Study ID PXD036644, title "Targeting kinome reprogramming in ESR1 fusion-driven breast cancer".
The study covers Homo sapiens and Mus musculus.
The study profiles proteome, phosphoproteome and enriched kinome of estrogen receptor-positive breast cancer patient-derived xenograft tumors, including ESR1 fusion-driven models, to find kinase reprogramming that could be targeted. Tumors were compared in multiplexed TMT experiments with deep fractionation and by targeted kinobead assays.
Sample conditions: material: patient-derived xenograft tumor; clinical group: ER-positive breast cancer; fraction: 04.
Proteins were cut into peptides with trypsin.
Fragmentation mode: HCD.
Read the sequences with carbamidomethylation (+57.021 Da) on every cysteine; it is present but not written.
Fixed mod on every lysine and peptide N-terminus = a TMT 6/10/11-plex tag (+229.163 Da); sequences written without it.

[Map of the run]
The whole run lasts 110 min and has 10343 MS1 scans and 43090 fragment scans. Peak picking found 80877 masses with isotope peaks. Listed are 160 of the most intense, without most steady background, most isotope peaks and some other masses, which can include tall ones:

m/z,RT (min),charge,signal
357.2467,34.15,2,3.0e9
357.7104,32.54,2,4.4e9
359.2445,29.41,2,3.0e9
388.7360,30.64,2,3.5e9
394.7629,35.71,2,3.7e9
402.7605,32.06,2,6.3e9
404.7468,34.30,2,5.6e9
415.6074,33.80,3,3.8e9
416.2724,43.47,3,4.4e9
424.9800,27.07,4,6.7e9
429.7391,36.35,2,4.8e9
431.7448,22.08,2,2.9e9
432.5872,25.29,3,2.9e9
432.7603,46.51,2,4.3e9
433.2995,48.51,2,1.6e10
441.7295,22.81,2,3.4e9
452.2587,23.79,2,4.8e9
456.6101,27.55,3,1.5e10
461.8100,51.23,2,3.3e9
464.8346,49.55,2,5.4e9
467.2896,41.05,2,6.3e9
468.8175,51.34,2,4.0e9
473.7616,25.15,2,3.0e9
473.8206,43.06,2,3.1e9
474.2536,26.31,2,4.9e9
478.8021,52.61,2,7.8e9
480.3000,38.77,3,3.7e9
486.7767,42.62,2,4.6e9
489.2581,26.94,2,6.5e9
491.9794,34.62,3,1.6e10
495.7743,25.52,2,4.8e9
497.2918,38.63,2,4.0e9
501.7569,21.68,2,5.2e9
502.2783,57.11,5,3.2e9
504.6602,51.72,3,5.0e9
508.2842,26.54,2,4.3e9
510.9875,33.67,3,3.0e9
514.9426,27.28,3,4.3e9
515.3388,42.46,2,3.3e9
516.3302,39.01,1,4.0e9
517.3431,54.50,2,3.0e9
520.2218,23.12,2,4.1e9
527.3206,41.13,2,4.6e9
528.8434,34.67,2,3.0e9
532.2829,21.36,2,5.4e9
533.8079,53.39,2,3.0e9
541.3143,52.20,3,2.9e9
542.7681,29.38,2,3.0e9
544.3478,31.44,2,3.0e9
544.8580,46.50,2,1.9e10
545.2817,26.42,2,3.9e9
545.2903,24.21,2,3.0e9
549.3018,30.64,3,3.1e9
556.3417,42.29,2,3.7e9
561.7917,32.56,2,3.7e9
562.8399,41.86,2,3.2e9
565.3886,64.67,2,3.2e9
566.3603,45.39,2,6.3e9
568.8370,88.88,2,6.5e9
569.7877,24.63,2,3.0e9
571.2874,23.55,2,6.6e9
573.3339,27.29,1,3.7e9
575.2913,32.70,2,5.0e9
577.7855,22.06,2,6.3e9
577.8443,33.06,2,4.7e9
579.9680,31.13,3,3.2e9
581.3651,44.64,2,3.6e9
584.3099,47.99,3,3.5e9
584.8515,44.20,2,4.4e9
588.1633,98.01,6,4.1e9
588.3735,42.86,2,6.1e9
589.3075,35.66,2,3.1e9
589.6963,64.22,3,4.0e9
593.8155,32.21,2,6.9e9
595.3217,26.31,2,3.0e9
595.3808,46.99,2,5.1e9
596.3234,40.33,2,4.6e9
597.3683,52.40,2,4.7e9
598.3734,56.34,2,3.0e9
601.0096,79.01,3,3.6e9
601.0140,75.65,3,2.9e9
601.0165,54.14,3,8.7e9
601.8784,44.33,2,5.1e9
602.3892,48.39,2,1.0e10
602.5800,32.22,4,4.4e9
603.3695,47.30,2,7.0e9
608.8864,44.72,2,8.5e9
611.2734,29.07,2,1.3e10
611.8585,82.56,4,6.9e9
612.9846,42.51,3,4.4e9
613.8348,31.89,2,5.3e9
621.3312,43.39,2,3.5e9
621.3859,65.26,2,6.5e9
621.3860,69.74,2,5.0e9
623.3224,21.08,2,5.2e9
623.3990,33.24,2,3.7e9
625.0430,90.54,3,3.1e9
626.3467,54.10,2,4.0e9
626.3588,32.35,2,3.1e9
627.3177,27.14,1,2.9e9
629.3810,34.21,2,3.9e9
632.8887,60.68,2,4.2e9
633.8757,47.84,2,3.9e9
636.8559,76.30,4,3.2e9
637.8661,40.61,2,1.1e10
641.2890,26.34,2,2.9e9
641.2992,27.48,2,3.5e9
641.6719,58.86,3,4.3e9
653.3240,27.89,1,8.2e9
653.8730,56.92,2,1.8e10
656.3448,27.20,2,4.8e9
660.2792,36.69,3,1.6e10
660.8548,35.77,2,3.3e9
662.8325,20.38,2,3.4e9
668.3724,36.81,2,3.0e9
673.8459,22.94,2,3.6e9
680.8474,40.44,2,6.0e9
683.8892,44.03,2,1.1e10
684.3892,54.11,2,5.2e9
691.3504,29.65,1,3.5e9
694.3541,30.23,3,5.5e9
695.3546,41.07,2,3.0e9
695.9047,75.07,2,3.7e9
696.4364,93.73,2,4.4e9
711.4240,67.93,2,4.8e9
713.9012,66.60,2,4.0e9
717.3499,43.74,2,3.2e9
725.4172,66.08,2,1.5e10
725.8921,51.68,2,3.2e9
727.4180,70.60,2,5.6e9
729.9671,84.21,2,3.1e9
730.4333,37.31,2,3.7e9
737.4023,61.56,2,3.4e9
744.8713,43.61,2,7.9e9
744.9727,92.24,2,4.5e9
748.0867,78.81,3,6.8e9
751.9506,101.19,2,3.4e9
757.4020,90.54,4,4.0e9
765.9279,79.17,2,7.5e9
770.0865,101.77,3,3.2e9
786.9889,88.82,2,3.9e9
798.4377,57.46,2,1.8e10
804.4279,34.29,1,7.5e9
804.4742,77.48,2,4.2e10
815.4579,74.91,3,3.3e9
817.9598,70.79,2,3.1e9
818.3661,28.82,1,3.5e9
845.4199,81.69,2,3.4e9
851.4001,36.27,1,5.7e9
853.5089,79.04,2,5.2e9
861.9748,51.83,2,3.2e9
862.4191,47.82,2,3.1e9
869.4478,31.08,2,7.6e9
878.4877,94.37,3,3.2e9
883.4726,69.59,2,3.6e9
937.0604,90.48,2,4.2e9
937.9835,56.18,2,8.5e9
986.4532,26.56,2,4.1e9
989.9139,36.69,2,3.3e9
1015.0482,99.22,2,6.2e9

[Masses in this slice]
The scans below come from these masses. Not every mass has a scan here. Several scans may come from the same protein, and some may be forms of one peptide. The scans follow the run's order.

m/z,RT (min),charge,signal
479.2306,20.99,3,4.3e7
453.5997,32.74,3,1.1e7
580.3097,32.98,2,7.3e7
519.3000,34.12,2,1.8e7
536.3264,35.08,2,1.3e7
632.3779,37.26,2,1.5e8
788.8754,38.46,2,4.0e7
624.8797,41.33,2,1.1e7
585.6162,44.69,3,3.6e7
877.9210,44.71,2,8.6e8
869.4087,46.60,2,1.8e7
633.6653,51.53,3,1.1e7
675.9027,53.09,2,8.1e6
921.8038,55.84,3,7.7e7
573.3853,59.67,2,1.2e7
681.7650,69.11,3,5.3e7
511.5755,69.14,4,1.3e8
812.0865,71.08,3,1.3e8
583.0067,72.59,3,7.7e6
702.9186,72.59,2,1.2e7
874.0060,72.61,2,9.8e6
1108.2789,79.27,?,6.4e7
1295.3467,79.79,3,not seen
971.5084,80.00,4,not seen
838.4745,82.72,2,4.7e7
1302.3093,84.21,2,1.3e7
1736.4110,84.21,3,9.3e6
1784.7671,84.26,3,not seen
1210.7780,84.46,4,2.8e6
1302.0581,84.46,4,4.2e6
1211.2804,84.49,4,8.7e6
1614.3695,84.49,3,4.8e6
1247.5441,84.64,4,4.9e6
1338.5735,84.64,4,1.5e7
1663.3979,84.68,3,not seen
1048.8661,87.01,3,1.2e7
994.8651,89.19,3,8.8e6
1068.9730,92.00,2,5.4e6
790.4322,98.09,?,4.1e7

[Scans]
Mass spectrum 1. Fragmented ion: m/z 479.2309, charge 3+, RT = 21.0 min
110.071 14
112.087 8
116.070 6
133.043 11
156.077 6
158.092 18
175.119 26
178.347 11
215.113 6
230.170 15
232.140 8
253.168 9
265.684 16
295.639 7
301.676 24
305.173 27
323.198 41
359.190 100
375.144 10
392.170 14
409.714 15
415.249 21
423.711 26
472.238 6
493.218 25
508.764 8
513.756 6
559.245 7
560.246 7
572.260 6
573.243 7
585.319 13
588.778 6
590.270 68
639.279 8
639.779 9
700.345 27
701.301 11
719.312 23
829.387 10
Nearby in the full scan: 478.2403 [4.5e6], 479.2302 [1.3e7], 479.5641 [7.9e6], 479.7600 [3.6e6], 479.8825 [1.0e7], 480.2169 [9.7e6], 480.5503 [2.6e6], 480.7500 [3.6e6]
Fragment annotation:
y1 +R: 175.12
y2 +G: 232.14
y3 +C: 392.17
y4 +T: 493.22
y5 +P: 590.27
y5^2: 295.64
y6 +E: 719.31
b3^2 +TRD: 301.68
b4^2 +D: 359.19
b5^2 +E: 423.71
b6^2 +P: 472.24
y1-17: 158.09
y2-17: 215.11
y3-17: 375.14
y5-18: 572.26
y5-17: 573.24
y6-18: 701.30
b3-17: 585.32
b4-17: 700.35
b5-17: 829.39
b7-18^2: 513.76
R-17 immonium: 112.09
C(cam) immonium: 133.04
tag ion: 230.17
Putative IDs:
  TRDDEPTCGR - high
Protein: Adipocyte plasma membrane-associated protein (Apmap, Q9D7N9, Mus musculus)

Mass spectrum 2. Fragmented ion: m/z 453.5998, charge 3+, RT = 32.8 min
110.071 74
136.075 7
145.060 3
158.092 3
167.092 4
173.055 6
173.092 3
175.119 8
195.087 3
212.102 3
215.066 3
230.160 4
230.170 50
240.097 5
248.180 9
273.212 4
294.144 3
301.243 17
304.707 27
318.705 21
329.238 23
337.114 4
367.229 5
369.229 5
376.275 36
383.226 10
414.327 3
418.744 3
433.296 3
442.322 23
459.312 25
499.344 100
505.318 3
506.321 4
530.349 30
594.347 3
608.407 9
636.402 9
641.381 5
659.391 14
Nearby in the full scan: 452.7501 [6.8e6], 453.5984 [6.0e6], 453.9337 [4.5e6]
Fragment annotation:
y1 +K: 376.28
y3 +AM(ox): 594.35
b1 +V: 329.24
b2 +L: 442.32
b3 +G: 499.34
b4 +H: 636.40
b4^2: 318.71
b5^2 +E: 383.23
b6^2 +A: 418.74
y2-64: 459.31
y3-64: 530.35
y4-64: 659.39
a1: 301.24
a2: 414.33
a4: 608.41
internal GH-28: 167.09
internal GH: 195.09
H immonium: 110.07
tag ion: 230.17
Putative IDs:
  VLGHEAM(ox)K - high
Protein: Ubiquitin-like modifier-activating enzyme 1 (UBA1, P22314, Homo sapiens) (or a close relative)

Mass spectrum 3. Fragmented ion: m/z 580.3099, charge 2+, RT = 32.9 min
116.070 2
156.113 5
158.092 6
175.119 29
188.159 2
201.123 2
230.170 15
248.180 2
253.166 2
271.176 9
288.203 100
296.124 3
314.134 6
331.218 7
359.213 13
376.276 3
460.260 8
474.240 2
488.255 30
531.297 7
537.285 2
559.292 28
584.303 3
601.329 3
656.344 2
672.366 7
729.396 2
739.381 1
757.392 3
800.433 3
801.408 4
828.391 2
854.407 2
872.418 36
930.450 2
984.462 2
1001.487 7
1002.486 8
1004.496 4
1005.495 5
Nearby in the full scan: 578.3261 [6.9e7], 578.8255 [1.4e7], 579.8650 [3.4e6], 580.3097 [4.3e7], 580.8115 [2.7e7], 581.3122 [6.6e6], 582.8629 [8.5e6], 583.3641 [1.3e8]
Fragment annotation:
y1 +R: 175.12
y2 +L: 288.20
y5 +PTD: 601.33
y6 +A: 672.37
y7 +E: 801.41
b1 +E: 359.21
b2 +E: 488.26
b3 +A: 559.29
b4 +P: 656.34
b5 +T: 757.39
b6 +D: 872.42
y1-17: 158.09
y2-17: 271.18
y5-17: 584.30
b5-18: 739.38
b6-18: 854.41
a1: 331.22
a2: 460.26
a3: 531.30
a5: 729.40
internal PTD-18: 296.12
internal PTD: 314.13
tag ion: 230.17
Putative IDs:
  EEAPTDLR - high
Protein: BSD domain-containing protein 1 (BSDC1, Q9NW68, Homo sapiens)

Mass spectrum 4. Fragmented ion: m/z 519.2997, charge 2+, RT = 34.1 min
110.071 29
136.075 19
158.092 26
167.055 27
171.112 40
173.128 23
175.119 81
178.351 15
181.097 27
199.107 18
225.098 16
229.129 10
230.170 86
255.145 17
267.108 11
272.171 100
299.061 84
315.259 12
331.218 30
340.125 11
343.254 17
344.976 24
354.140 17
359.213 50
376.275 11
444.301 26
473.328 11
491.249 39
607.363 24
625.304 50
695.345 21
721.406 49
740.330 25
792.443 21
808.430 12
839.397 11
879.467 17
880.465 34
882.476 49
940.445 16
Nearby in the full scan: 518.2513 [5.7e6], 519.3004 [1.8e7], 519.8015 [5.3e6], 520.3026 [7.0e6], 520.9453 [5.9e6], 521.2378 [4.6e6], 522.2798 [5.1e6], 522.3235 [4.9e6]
Fragment annotation:
y1 +R: 175.12
y6: 695.35
b1 +L: 343.25
b2 +T: 444.30
b3 +Y: 607.36
b4 +N: 721.41
b5 +A: 792.44
y1-17: 158.09
y2-17: 229.13
a1: 315.26
Y immonium: 136.08
tag ion: 230.17
Putative IDs:
  LTYNAAR - high
Protein: Short/branched chain specific acyl-CoA dehydrogenase, mitochondrial (ACADSB, P45954, Homo sapiens)

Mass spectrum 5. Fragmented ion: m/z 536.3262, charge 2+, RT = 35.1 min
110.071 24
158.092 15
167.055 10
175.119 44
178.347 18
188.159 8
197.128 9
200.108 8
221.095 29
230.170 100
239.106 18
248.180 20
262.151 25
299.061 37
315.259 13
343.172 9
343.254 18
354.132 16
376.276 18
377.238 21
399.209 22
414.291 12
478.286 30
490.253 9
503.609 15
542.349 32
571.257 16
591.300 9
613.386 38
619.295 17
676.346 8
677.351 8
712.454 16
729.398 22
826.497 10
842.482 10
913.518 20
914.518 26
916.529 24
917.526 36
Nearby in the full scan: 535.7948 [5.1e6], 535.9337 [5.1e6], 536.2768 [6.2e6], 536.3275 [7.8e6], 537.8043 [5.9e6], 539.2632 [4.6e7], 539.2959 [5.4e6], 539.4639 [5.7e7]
Fragment annotation:
y1 +R: 175.12
y7: 729.40
b1 +L: 343.25
b2 +A: 414.29
b3 +Q: 542.35
b4 +A: 613.39
b5 +V: 712.45
b6 +N: 826.50
y1-17: 158.09
y3-17: 343.17
a1: 315.26
tag ion: 230.17
Putative IDs:
  LAQAVNAR - high
Protein: Ubiquitin-like modifier-activating enzyme 1 (UBA1, P22314, Homo sapiens)

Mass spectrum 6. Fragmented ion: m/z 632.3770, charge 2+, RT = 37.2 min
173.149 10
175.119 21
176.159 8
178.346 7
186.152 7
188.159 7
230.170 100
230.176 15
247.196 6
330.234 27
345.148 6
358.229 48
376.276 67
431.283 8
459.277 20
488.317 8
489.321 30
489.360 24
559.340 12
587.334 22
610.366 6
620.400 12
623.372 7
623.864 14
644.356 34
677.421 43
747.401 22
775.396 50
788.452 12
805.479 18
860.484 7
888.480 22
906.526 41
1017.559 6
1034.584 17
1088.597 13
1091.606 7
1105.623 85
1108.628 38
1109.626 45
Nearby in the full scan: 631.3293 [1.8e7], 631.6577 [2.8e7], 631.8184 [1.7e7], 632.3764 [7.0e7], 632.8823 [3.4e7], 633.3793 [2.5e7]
Fragment annotation:
y1 +K: 376.28
y2 +I: 489.36
y3 +M: 620.40
y4 +G: 677.42
y5 +Q: 805.48
y6 +T: 906.53
b1 +Q: 358.23
b2 +T: 459.28
b3 +Q: 587.33
b4 +G: 644.36
b5 +M: 775.40
b6 +I: 888.48
y5-17: 788.45
a1: 330.23
a2: 431.28
a3: 559.34
a5: 747.40
a6: 860.48
parent-18^2: 623.37
parent-17^2: 623.86
tag ion: 230.17
Putative IDs:
  QTQGMIK - high
Protein: Serine protease inhibitor A3K (Serpina3k, P07759, Mus musculus) (or a close relative)

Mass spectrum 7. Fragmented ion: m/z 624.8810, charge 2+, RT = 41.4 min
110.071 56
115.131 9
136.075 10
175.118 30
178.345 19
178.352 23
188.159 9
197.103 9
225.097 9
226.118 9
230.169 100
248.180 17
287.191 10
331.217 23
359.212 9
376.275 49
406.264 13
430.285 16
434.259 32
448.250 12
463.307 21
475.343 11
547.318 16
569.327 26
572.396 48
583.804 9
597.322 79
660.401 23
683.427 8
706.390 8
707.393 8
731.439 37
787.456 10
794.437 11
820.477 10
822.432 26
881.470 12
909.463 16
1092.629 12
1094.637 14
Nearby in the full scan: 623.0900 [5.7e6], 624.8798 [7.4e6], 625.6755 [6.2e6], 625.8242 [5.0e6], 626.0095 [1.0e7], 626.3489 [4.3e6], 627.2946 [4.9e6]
Fragment annotation:
y1 +K: 376.28
y2 +S: 463.31
y5 +GAD: 706.39
b1 +T: 331.22
b2 +V: 430.29
tag ion: 230.17
Putative IDs:
  TVLGADSK - fairly high
Protein: Holliday junction recognition protein (HJURP, Q8NCD3, Homo sapiens)
Probable co-eluting peptide: GFYPQSHQEPVK (3+, m/z 625.68): b2 434.26, y2 475.34, y3 572.40, b3 597.32, b5 822.43, b6 909.46

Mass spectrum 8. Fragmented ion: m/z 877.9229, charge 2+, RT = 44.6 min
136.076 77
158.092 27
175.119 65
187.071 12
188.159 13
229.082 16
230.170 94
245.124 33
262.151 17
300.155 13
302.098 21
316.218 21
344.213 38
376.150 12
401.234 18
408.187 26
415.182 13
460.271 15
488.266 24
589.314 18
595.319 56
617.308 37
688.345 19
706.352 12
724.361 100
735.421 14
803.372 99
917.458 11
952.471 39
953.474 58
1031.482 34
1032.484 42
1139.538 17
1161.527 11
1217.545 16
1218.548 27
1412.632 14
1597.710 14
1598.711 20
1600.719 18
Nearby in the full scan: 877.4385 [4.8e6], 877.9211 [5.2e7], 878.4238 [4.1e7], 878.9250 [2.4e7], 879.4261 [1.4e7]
Fragment annotation:
y1 +R: 175.12
y2 +S: 262.15
y5 +GLY: 595.32
y6 +E: 724.36
y8 +ID: 952.47
b1 +N: 344.21
b2 +G: 401.23
b3 +S: 488.27
b4 +E: 617.31
b5 +A: 688.35
b6 +D: 803.37
b8 +ID: 1031.48
b10 +EG: 1217.55
y1-17: 158.09
y2-17: 245.12
y3-17: 408.19
y6-18: 706.35
a1: 316.22
a3: 460.27
a4: 589.31
internal AD: 187.07
internal ADI: 300.16
internal DEG: 302.10
internal ADID: 415.18
Y immonium: 136.08
tag ion: 230.17
b8 13C: 1032.48
Putative IDs:
  NGSEADIDEGLYSR - high
Protein: Ubiquitin-like modifier-activating enzyme 1 (UBA1, P22314, Homo sapiens)

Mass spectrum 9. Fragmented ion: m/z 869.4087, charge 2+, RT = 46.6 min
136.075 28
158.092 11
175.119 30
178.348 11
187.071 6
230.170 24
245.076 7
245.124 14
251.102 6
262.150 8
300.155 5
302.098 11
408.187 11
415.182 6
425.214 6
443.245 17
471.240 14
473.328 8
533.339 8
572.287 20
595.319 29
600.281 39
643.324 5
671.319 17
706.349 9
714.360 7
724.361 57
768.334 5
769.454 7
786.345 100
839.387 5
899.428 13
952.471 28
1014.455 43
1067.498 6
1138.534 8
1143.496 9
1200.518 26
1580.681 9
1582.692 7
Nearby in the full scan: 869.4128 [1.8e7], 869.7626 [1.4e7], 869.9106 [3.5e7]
Relative to scan 8, the neutral mass is about 17.03 Da lighter. Recurring here: scan 8's y1, y2, y5, y6 and y8. Shifted by that mass: scan 8's b3 to 471.24, b4 to 600.28, b5 to 671.32, b6 to 786.35, b8 to 1014.46.
Fragment annotation:
y1 +R: 175.12
y2 +S: 262.15
y3 +Y: 425.21
y5 +GL: 595.32
y6 +E: 724.36
y7 +D: 839.39
y8 +I: 952.47
y9 +D: 1067.50
y10 +A: 1138.53
b3 +N(-nh3)GS: 471.24
b4 +E: 600.28
b5 +A: 671.32
b6 +D: 786.35
b7 +I: 899.43
b8 +D: 1014.46
b9 +E: 1143.50
b10 +G: 1200.52
y1-17: 158.09
y2-17: 245.12
y3-17: 408.19
y6-18: 706.35
b6-18: 768.33
a3: 443.25
a4: 572.29
a5: 643.32
internal AD: 187.07
internal DE: 245.08
internal YS: 251.10
internal ADI: 300.16
internal DEG: 302.10
internal ADID: 415.18
Y immonium: 136.08
tag ion: 230.17
Putative IDs:
  N(-nh3)GSEADIDEGLYSR - medium
Protein: Ubiquitin-like modifier-activating enzyme 1 (UBA1, P22314, Homo sapiens), if the peptide is right

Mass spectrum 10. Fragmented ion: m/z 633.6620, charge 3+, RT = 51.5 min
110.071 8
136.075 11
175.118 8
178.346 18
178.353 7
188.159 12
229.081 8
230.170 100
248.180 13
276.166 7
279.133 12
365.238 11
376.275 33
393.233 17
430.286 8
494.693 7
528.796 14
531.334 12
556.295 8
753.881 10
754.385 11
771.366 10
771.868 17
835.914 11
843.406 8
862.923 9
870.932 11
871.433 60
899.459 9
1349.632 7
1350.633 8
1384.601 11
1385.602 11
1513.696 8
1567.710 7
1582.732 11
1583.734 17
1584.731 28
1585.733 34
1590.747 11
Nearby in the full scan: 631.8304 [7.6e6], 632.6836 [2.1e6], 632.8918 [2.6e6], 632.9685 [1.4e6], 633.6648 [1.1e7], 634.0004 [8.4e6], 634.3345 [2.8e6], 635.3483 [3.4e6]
Fragment annotation: -
Putative IDs: unassigned

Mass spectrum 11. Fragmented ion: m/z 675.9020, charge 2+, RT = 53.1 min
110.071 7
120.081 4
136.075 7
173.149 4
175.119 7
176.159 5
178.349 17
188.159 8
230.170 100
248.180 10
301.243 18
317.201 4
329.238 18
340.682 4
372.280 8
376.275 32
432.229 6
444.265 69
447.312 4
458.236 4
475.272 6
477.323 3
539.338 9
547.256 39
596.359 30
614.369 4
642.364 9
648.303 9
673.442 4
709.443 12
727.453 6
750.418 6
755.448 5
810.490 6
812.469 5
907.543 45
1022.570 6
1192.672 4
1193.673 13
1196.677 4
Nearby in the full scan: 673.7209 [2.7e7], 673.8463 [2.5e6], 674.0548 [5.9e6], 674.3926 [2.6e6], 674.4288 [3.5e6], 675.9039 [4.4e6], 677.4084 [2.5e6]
Fragment annotation:
y1 +K: 376.28
y2 +Y: 539.34
y3 +G: 596.36
y4 +I: 709.44
y5 +T: 810.49
y6 +P: 907.54
y7 +D: 1022.57
b1 +V: 329.24
b2 +D: 444.27
b4 +PT: 642.36
b5 +I: 755.45
b6 +G: 812.47
a1: 301.24
a4: 614.37
a5: 727.45
Y immonium: 136.08
tag ion: 230.17
Putative IDs:
  VDPTIGYK - high
Protein: Short/branched chain specific acyl-CoA dehydrogenase, mitochondrial (ACADSB, P45954, Homo sapiens)

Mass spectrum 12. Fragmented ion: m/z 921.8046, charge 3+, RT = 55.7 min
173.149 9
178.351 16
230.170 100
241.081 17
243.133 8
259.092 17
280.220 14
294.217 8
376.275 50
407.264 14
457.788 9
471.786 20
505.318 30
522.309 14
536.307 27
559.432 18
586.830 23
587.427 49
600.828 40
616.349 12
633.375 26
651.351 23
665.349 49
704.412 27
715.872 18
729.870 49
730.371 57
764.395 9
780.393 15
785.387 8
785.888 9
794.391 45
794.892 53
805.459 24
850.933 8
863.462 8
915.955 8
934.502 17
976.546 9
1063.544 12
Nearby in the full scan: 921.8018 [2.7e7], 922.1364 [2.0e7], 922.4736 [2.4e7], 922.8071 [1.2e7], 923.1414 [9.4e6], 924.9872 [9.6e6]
Fragment annotation:
y1 +K: 376.28
y2 +E: 505.32
y3 +Q: 633.38
y4 +A: 704.41
y5 +T: 805.46
y6 +E: 934.50
y7 +E: 1063.54
b1 +K: 587.43
b1^2: 294.22
b3^2 +PE: 407.26
b4^2 +E: 471.79
b5^2 +E: 536.31
b6^2 +E: 600.83
b7^2 +E: 665.35
b8^2 +E: 729.87
b9^2 +E: 794.39
b10^2 +L: 850.93
y3-17: 616.35
b9-18^2: 785.39
a1: 559.43
internal EE-18: 241.08
internal EL: 243.13
internal EE: 259.09
tag ion: 230.17
b8^2 13C: 730.37
b9-18^2 13C: 785.89
b9^2 13C: 794.89
Putative IDs:
  KPEEEEEEELEETAQEK - high
Protein: U3 small nucleolar RNA-interacting protein 2 (RRP9, O43818, Homo sapiens)

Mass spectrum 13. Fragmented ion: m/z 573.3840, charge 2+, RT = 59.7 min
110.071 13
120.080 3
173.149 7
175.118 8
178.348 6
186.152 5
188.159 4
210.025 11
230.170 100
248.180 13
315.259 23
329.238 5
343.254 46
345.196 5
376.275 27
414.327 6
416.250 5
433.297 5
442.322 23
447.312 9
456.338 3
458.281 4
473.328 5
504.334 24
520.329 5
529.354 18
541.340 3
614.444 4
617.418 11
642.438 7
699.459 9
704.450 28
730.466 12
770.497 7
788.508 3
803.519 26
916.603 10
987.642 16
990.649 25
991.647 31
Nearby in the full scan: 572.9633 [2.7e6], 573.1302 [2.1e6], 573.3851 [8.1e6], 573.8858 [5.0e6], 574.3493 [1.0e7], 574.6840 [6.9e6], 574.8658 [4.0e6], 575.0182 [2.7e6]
Fragment annotation:
y1 +K: 376.28
y2 +A: 447.31
y3 +G: 504.33
y4 +L: 617.42
y5 +S: 704.45
y6 +V: 803.52
b1 +L: 343.25
b2 +V: 442.32
b3 +S: 529.35
b4 +L: 642.44
b5 +G: 699.46
b6 +A: 770.50
a1: 315.26
a2: 414.33
a4: 614.44
tag ion: 230.17
Putative IDs:
  LVSLGAK - medium
  IVSLGAK - very low
Protein: Serine protease inhibitor A3K (Serpina3k, P07759, Mus musculus) (or a close relative)

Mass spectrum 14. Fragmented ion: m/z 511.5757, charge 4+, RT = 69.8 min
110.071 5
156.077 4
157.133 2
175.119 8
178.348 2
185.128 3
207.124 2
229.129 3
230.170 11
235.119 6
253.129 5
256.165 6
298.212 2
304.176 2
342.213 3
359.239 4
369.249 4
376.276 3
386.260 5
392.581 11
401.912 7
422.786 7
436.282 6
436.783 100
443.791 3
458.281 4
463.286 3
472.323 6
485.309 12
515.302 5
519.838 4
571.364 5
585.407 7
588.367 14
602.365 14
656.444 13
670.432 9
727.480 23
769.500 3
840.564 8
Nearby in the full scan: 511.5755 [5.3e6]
Fragment annotation:
y1 +R: 175.12
y3 +LA: 359.24
y4 +I: 472.32
y5 +L: 585.41
y6 +A: 656.44
y7 +A: 727.48
y8 +L: 840.56
b2 +GV: 386.26
b3 +E: 515.30
b4^2 +K: 436.78
b5^2 +P: 485.31
b7^2 +PH: 602.37
b7^3: 401.91
b9^3 +LA: 463.29
y2-17: 229.13
y3-17: 342.21
internal LA-28: 157.13
internal LA: 185.13
internal PH-28: 207.12
internal PH: 235.12
internal LAA: 256.17
internal ALI: 298.21
internal LAAL: 369.25
H immonium: 110.07
tag ion: 230.17
Putative IDs:
  GVEKPPHLAALILAR - high
Protein: N-acylneuraminate cytidylyltransferase (CMAS, Q8NFW8, Homo sapiens)

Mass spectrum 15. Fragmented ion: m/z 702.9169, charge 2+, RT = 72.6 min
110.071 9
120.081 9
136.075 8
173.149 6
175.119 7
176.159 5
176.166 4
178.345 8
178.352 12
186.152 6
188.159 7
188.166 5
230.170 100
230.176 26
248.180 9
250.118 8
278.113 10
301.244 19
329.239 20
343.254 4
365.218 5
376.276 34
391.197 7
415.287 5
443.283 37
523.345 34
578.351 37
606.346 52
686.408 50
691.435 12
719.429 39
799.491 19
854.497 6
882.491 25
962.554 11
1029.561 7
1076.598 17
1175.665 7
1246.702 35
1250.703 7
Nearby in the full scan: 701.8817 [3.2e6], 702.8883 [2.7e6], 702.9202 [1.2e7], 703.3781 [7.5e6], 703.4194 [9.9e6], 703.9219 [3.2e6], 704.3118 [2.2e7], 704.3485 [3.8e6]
Fragment annotation:
y1 +K: 376.28
y2 +F: 523.35
y3 +Y: 686.41
y4 +I: 799.49
y5 +Y: 962.55
y6 +N: 1076.60
b1 +V: 329.24
b2 +N: 443.28
b3 +Y: 606.35
b4 +I: 719.43
b5 +Y: 882.49
b6 +F: 1029.56
a1: 301.24
a2: 415.29
a3: 578.35
a4: 691.44
a5: 854.50
internal NY-28: 250.12
internal NY: 278.11
internal NYI: 391.20
F immonium: 120.08
Y immonium: 136.08
tag ion: 230.17
Putative IDs:
  VNYIYFK - high
Protein: Serine protease inhibitor A3K (Serpina3k, P07759, Mus musculus) (or a close relative)

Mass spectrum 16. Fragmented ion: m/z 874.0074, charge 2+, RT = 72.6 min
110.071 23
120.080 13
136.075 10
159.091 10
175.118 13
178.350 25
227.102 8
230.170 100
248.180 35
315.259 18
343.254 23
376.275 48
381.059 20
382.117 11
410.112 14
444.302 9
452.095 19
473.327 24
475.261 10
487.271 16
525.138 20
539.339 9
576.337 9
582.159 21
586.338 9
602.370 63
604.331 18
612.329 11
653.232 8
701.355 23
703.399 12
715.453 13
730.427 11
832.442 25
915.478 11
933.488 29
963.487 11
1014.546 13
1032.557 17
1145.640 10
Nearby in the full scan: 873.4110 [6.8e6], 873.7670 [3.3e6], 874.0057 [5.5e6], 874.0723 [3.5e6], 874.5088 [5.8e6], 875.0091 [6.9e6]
Fragment annotation:
y1 +K: 376.28
y3 +PE: 602.37
y4 +I: 715.45
b1 +I: 343.25
b2 +T: 444.30
b3 +C: 604.33
b4 +V: 703.40
b5 +E: 832.44
b6 +T: 933.49
b7 +V: 1032.56
b8 +I: 1145.64
b6-18: 915.48
b7-18: 1014.55
a1: 315.26
a3: 576.34
internal PE: 227.10
tag ion: 230.17
Putative IDs:
  ITCVETVIPEK - high
Protein: Tyrosine-protein kinase BTK (Btk, P35991, Mus musculus)

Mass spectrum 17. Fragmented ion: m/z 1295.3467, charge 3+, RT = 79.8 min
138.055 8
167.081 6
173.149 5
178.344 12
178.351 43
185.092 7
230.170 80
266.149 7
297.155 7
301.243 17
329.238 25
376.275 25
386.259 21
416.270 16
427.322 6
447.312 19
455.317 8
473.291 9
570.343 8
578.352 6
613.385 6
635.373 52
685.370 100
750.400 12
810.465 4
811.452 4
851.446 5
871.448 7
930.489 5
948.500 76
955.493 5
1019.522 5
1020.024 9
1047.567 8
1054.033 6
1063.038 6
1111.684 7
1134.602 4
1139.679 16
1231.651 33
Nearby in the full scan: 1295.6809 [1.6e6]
Fragment annotation:
y1 +K: 376.28
y2 +A: 447.31
y3 +M: 578.35
y4 +G: 635.37
y5 +N(deam): 750.40
y6 +T: 851.45
y7 +P: 948.50
y8 +V: 1047.57
y9 +S: 1134.60
y10 +P: 1231.65
b1 +V: 329.24
b2 +S: 416.27
b3 +G: 473.29
b4 +P: 570.34
b5 +D: 685.37
b7 +PK: 1139.68
b13^2: 871.45
b15^2 +PA: 955.49
b16^2 +Q: 1019.52
b17^2 +S: 1063.04
y7-18: 930.49
b17-18^2: 1054.03
a1: 301.24
a7: 1111.68
internal SP-18: 167.08
internal SP: 185.09
internal PAQ: 297.16
internal PK-28: 427.32
internal PK: 455.32
internal PKPGSN: 810.47
tag ion: 230.17
b16^2 13C: 1020.02
Putative IDs:
  VSGPDPKPGSNCSPAQSVLSEVPSVPTN(deam)GMAK via the M+1 peak - fairly high
Protein: Ubiquitin-like modifier-activating enzyme 1 (UBA1, P22314, Homo sapiens)

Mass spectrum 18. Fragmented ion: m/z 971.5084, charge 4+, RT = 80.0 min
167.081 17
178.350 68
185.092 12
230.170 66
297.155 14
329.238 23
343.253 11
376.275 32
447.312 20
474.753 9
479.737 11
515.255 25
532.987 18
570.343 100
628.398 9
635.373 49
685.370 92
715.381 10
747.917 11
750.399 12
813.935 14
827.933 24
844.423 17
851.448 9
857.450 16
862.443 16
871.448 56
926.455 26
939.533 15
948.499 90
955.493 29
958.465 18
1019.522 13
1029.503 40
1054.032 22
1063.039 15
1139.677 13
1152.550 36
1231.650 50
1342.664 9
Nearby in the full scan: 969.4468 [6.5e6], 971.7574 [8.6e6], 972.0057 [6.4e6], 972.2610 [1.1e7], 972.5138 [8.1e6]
Fragment annotation:
y1 +K: 376.28
y2 +A: 447.31
y4 +GM: 635.37
y5 +N(deam): 750.40
y6 +T: 851.45
y7 +P: 948.50
y7^2: 474.75
y10 +PSV: 1231.65
b1 +V: 329.24
b4 +SGP: 570.34
b5 +D: 685.37
b7 +PK: 1139.68
b11^2: 747.92
b12^2 +C: 827.93
b13^2 +S: 871.45
b15^2 +PA: 955.49
b16^2 +Q: 1019.52
b17^2 +S: 1063.04
b13-18^2: 862.44
b17-18^2: 1054.03
internal SP-18: 167.08
internal SP: 185.09
internal PAQ: 297.16
tag ion: 230.17
Putative IDs:
  VSGPDPKPGSNCSPAQSVLSEVPSVPTN(deam)GMAK - high
Protein: Ubiquitin-like modifier-activating enzyme 1 (UBA1, P22314, Homo sapiens)

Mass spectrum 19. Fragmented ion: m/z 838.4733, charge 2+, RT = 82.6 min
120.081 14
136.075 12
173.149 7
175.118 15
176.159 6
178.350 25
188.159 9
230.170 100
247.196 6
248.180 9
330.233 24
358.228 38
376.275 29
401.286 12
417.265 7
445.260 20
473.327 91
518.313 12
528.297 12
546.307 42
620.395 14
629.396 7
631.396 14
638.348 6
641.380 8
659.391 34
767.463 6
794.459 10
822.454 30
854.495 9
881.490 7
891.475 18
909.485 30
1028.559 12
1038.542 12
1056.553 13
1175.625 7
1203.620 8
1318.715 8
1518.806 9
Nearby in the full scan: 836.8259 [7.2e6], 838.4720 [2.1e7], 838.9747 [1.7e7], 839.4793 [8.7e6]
Fragment annotation:
y1 +K: 376.28
y2 +P: 473.33
y3 +F: 620.40
y4 +F: 767.46
y5 +S: 854.50
y9: 1318.72
b1 +Q: 358.23
b2 +S: 445.26
b3 +T: 546.31
b4 +L: 659.39
b5 +Y: 822.45
b6 +S: 909.49
b7 +F: 1056.55
b8 +F: 1203.62
b3-18: 528.30
b4-18: 641.38
b6-18: 891.48
b7-18: 1038.54
a1: 330.23
a2: 417.27
a3: 518.31
a4: 631.40
a5: 794.46
a6: 881.49
a7: 1028.56
a8: 1175.63
F immonium: 120.08
Y immonium: 136.08
tag ion: 230.17
Putative IDs:
  QSTLYSFFPK - high
Protein: DNA mismatch repair protein Msh6 (MSH6, P52701, Homo sapiens)

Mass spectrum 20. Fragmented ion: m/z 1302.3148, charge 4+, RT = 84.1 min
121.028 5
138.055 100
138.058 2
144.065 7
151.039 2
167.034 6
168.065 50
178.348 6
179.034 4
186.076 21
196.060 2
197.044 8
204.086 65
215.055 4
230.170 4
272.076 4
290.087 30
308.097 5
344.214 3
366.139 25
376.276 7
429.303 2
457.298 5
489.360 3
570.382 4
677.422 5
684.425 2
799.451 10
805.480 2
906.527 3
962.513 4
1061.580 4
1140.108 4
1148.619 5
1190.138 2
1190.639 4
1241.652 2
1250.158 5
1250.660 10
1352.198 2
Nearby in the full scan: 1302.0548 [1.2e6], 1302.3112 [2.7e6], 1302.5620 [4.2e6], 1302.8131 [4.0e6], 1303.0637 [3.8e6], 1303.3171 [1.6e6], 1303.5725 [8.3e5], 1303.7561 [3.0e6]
Fragment annotation: -
Putative IDs: not identified

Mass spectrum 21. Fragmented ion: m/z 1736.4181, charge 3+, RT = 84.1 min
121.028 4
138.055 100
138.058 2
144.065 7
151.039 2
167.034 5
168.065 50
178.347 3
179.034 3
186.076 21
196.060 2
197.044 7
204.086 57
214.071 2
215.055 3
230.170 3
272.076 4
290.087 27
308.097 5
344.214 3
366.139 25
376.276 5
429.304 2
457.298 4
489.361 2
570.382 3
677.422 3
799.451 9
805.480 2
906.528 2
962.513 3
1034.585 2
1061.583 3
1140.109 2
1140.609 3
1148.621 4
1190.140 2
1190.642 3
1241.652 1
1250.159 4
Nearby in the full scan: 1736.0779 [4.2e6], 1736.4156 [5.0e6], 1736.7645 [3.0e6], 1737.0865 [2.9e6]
Fragment annotation: -
Putative IDs: unassigned

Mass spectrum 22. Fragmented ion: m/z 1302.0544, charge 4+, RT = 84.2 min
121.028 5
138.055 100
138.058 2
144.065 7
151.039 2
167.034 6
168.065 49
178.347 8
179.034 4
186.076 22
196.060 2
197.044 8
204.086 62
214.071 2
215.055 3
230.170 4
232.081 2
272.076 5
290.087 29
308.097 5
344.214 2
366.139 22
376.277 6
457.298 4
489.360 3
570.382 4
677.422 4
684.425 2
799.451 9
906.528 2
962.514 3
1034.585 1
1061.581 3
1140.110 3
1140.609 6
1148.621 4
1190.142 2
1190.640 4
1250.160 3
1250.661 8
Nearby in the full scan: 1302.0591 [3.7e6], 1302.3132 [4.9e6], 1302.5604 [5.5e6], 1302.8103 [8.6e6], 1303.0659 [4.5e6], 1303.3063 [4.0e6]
Fragment annotation: -
Putative IDs: not identified

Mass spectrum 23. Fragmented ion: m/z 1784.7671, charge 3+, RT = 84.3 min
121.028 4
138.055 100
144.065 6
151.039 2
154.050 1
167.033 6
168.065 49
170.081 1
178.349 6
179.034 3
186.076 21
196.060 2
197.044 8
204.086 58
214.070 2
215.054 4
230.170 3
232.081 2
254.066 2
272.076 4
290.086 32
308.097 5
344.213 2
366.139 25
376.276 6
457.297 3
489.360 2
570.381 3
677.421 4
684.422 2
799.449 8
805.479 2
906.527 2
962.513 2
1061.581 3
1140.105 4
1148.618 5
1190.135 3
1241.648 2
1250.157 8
Fragment annotation: -
Putative IDs: unidentified

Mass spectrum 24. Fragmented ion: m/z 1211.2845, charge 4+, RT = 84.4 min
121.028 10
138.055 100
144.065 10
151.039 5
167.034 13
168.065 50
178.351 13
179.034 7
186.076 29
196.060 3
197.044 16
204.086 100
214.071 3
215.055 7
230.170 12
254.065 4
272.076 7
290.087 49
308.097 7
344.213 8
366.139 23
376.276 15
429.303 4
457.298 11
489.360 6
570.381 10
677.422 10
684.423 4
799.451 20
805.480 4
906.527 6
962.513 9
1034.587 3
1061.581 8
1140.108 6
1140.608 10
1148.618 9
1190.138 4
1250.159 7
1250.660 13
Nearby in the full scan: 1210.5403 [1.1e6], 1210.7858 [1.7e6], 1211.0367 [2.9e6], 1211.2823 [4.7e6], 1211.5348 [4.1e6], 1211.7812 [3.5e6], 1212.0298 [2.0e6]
Fragment annotation: -
Putative IDs: no confident match

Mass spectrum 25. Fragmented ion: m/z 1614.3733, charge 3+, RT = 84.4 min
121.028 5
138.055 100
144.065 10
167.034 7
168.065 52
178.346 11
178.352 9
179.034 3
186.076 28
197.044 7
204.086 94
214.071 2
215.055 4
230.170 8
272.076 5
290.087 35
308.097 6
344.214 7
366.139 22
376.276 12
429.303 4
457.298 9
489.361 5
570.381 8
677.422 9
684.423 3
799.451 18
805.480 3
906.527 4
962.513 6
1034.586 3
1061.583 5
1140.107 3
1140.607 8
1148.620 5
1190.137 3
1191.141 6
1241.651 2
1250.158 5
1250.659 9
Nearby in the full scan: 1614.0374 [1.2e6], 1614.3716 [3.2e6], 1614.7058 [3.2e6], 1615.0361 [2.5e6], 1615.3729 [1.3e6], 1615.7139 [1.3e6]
Fragment annotation: -
Putative IDs: unidentified

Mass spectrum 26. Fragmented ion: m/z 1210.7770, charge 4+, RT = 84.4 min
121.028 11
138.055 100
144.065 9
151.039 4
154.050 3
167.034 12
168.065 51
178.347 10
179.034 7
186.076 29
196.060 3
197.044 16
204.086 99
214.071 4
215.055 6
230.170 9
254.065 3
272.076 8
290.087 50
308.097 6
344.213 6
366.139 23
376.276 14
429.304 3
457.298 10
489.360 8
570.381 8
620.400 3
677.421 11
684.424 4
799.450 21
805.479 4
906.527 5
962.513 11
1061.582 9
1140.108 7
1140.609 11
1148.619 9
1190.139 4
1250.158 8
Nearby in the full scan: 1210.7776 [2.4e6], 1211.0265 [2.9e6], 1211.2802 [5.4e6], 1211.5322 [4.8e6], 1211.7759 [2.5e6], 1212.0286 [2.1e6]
Fragment annotation: -
Putative IDs: no peptide assigned

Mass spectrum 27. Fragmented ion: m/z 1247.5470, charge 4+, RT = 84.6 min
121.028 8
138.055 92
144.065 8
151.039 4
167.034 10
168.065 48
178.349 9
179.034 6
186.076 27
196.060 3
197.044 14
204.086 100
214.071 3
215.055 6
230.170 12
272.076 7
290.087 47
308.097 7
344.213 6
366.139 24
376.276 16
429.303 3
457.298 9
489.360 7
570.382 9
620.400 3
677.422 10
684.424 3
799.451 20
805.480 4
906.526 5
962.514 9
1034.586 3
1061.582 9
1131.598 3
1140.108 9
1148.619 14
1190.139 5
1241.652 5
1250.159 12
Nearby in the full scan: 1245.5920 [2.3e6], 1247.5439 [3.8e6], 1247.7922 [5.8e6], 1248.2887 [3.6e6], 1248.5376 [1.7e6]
Fragment annotation: -
Putative IDs: unidentified

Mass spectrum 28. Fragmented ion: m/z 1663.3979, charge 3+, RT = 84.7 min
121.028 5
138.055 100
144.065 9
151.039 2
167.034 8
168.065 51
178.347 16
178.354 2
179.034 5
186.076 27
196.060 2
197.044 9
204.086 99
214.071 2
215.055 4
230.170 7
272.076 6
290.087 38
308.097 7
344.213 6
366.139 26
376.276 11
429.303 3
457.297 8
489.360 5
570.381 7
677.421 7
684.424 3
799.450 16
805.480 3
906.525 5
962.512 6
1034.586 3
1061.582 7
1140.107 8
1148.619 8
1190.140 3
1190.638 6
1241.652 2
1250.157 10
Fragment annotation: -
Putative IDs: unidentified

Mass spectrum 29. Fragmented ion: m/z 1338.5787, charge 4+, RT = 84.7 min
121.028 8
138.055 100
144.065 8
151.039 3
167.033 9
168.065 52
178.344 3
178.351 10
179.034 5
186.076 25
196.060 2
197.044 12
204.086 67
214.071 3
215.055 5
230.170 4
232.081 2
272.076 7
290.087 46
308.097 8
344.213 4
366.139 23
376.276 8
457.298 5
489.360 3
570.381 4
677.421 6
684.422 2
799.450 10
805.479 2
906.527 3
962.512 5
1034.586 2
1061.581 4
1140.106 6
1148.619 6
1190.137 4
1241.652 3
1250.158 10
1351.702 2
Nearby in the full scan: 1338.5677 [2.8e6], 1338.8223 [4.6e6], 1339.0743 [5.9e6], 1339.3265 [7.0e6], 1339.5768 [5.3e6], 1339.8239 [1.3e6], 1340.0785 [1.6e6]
Fragment annotation:
y1 +K: 376.28
y2 +I: 489.36
y4 +GM: 677.42
y5 +Q: 805.48
y6 +T: 906.53
y7 +Q: 1034.59
b1 +N: 344.21
b2 +L: 457.30
b3 +I: 570.38
b4 +N: 684.42
b5 +D: 799.45
b6 +Y: 962.51
b7 +V: 1061.58
b8 +S: 1148.62
HexNAc fragment: 138.06
HexNAc fragment: 144.07
HexNAc-2H2O: 168.07
HexNAc-H2O: 186.08
HexNAc: 204.09
NeuGc-H2O: 290.09
NeuGc: 308.10
HexHexNAc: 366.14
Y1^2: 1250.16
Y2^2: 1351.70
tag ion: 230.17
Putative IDs:
  NLINDYVSNQTQGMIK plus an N-glycan near 3055 Da; its composition is open - fairly high
Protein: Serine protease inhibitor A3K (Serpina3k, P07759, Mus musculus)

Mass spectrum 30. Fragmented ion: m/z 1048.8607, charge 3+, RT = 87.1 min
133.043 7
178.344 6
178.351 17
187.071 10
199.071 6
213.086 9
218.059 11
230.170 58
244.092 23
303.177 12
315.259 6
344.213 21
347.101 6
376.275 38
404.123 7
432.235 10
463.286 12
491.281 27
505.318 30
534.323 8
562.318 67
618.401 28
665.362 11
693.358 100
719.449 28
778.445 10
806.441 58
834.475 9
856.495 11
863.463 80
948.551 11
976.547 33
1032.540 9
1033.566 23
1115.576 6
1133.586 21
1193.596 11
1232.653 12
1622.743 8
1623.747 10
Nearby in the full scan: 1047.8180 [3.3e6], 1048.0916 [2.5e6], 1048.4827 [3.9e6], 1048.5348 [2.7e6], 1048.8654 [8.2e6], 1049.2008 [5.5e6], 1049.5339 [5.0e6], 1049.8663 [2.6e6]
Fragment annotation:
y1 +K: 376.28
y2 +E: 505.32
y3 +I: 618.40
y4 +T: 719.45
y5 +D: 834.48
b1 +N: 344.21
b2 +F: 491.28
b3 +A: 562.32
b4 +M: 693.36
b5 +I: 806.44
b6 +G: 863.46
b7 +L: 976.55
b8 +G: 1033.57
b9 +C: 1193.60
b14: 1622.74
y7-64: 1032.54
y8-64: 1133.59
y9-64: 1232.65
a2: 463.29
a3: 534.32
a4: 665.36
a5: 778.45
a7: 948.55
internal GE: 187.07
internal GC: 218.06
internal GEG: 244.09
internal CGE: 347.10
internal GCGE: 404.12
C(cam) immonium: 133.04
tag ion: 230.17
b14 13C: 1623.75
Putative IDs:
  NFAMIGLGCGEGGEIIVTDM(ox)DTIEK - high
Protein: Ubiquitin-like modifier-activating enzyme 1 (UBA1, P22314, Homo sapiens)

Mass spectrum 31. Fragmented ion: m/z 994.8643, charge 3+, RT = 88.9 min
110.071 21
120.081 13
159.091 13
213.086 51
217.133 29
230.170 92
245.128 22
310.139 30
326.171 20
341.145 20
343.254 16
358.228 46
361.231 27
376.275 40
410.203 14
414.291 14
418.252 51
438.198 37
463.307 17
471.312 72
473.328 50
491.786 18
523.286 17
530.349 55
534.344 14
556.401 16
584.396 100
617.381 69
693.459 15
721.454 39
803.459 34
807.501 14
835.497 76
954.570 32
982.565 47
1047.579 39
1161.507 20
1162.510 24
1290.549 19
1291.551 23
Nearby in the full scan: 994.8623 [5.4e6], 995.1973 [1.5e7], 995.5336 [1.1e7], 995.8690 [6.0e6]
Fragment annotation:
y1 +K: 376.28
y2 +P: 473.33
y3 +G: 530.35
y4 +S: 617.38
y5 +W: 803.46
y7 +PF: 1047.58
b1 +Q: 358.23
b2 +L: 471.31
b3 +L: 584.40
b4 +H: 721.45
b4^2: 361.23
b5 +N: 835.50
b5^2: 418.25
b6 +F: 982.57
b6^2: 491.79
a3: 556.40
a4: 693.46
a5: 807.50
a6: 954.57
internal PD: 213.09
internal FP-28: 217.13
internal FP: 245.13
internal PPD: 310.14
internal PDQ: 341.15
internal PPDQ: 438.20
H immonium: 110.07
F immonium: 120.08
W immonium: 159.09
tag ion: 230.17
Putative IDs:
  QLLHNFPPDQLTSSGAPFWSGPK - high
Protein: Ubiquitin-like modifier-activating enzyme 1 (UBA1, P22314, Homo sapiens)

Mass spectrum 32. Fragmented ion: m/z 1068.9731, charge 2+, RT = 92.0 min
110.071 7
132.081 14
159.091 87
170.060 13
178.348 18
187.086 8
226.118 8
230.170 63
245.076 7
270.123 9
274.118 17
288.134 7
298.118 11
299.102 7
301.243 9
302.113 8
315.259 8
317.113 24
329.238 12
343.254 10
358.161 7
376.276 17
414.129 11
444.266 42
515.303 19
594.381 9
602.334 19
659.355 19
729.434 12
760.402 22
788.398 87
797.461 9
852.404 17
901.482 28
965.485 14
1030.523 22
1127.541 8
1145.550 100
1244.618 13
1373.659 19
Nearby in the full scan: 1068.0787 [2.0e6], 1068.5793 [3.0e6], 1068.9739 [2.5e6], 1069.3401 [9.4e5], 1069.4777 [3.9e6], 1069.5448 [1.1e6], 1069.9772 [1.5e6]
Fragment annotation:
b1 +V: 329.24
b2 +D: 444.27
b3 +A: 515.30
b4 +S: 602.33
b5 +G: 659.36
b6 +E: 788.40
b7 +L: 901.48
b8 +E: 1030.52
b9 +D: 1145.55
b10 +V: 1244.62
b11 +E: 1373.66
b9-18: 1127.54
a1: 301.24
a6: 760.40
internal ED: 245.08
internal DW-28: 274.12
internal DW: 302.11
internal LED: 358.16
W immonium: 159.09
tag ion: 230.17
Putative IDs:
  VDASGELEDVEWEDWE - high
Protein: BSD domain-containing protein 1 (BSDC1, Q9NW68, Homo sapiens)

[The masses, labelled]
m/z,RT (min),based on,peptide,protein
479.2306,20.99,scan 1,TRDDEPTCGR,Apmap
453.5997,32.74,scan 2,VLGHEAM(ox)K,UBA1 (or a close relative)
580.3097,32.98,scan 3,EEAPTDLR,BSDC1
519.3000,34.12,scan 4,LTYNAAR,ACADSB
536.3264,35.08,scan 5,LAQAVNAR,UBA1
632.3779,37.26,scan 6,QTQGMIK,Serpina3k (or a close relative)
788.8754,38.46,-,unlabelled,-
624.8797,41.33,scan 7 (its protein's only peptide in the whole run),TVLGADSK,HJURP (rests on one peptide)
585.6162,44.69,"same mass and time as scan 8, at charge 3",NGSEADIDEGLYSR,UBA1
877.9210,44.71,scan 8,NGSEADIDEGLYSR,UBA1
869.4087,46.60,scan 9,N(-nh3)GSEADIDEGLYSR (uncertain),"UBA1, if the peptide is right"
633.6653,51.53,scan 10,unlabelled,-
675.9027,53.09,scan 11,VDPTIGYK,ACADSB
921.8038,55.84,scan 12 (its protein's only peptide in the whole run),KPEEEEEEELEETAQEK,RRP9 (rests on one peptide)
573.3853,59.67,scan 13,LVSLGAK (I or L uncertain),Serpina3k (or a close relative)
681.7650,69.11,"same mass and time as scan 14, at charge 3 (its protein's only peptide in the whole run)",GVEKPPHLAALILAR,CMAS (rests on one peptide)
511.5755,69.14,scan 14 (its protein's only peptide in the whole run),GVEKPPHLAALILAR,CMAS (rests on one peptide)
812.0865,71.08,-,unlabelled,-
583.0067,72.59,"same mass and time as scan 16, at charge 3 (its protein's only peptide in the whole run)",ITCVETVIPEK,Btk (rests on one peptide)
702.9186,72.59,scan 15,VNYIYFK,Serpina3k (or a close relative)
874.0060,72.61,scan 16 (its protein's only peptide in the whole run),ITCVETVIPEK,Btk (rests on one peptide)
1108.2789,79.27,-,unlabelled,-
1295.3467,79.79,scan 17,VSGPDPKPGSNCSPAQSVLSEVPSVPTN(deam)GMAK via the M+1 peak,UBA1
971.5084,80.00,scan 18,VSGPDPKPGSNCSPAQSVLSEVPSVPTN(deam)GMAK,UBA1
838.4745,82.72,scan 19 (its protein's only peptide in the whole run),QSTLYSFFPK,MSH6 (rests on one peptide)
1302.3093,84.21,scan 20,unlabelled,-
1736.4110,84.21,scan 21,unlabelled,-
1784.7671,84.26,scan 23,unlabelled,-
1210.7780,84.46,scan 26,unlabelled,-
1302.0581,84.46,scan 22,unlabelled,-
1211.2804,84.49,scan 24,unlabelled,-
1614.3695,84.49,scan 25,unlabelled,-
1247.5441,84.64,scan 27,unlabelled,-
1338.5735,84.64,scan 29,"NLINDYVSNQTQGMIK, glycosylated (about 3055 Da of glycan, composition uncertain)",Serpina3k
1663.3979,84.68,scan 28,unlabelled,-
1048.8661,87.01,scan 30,NFAMIGLGCGEGGEIIVTDM(ox)DTIEK,UBA1
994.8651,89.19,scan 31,QLLHNFPPDQLTSSGAPFWSGPK,UBA1
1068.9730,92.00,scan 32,VDASGELEDVEWEDWE,BSDC1
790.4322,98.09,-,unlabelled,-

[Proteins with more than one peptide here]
- Scans 2, 5, 8, 17, 18, 30 and 31: 6 peptides of Ubiquitin-like modifier-activating enzyme 1 (UBA1, P22314, Homo sapiens). These scans cover residues 12-57, 61-68, 361-368, 486-510 and 724-746 of its 1058 residues. 1 of the peptides could also come from a close relative. Scan 9 may belong here too.
- Scans 3 and 32: 2 peptides of BSD domain-containing protein 1 (BSDC1, Q9NW68, Homo sapiens). These scans cover residues 359-366 and 415-430 of its 430 residues.
- Scans 4 and 11: 2 peptides of Short/branched chain specific acyl-CoA dehydrogenase, mitochondrial (ACADSB, P45954, Homo sapiens). These scans cover residues 223-230 and 349-355 of its 432 residues.
- Scans 6, 13, 15 and 29: 4 peptides of Serine protease inhibitor A3K (Serpina3k, P07759, Mus musculus). These scans cover residues 85-91, 177-192 and 207-213 of its 418 residues. 3 of the peptides could also come from a close relative.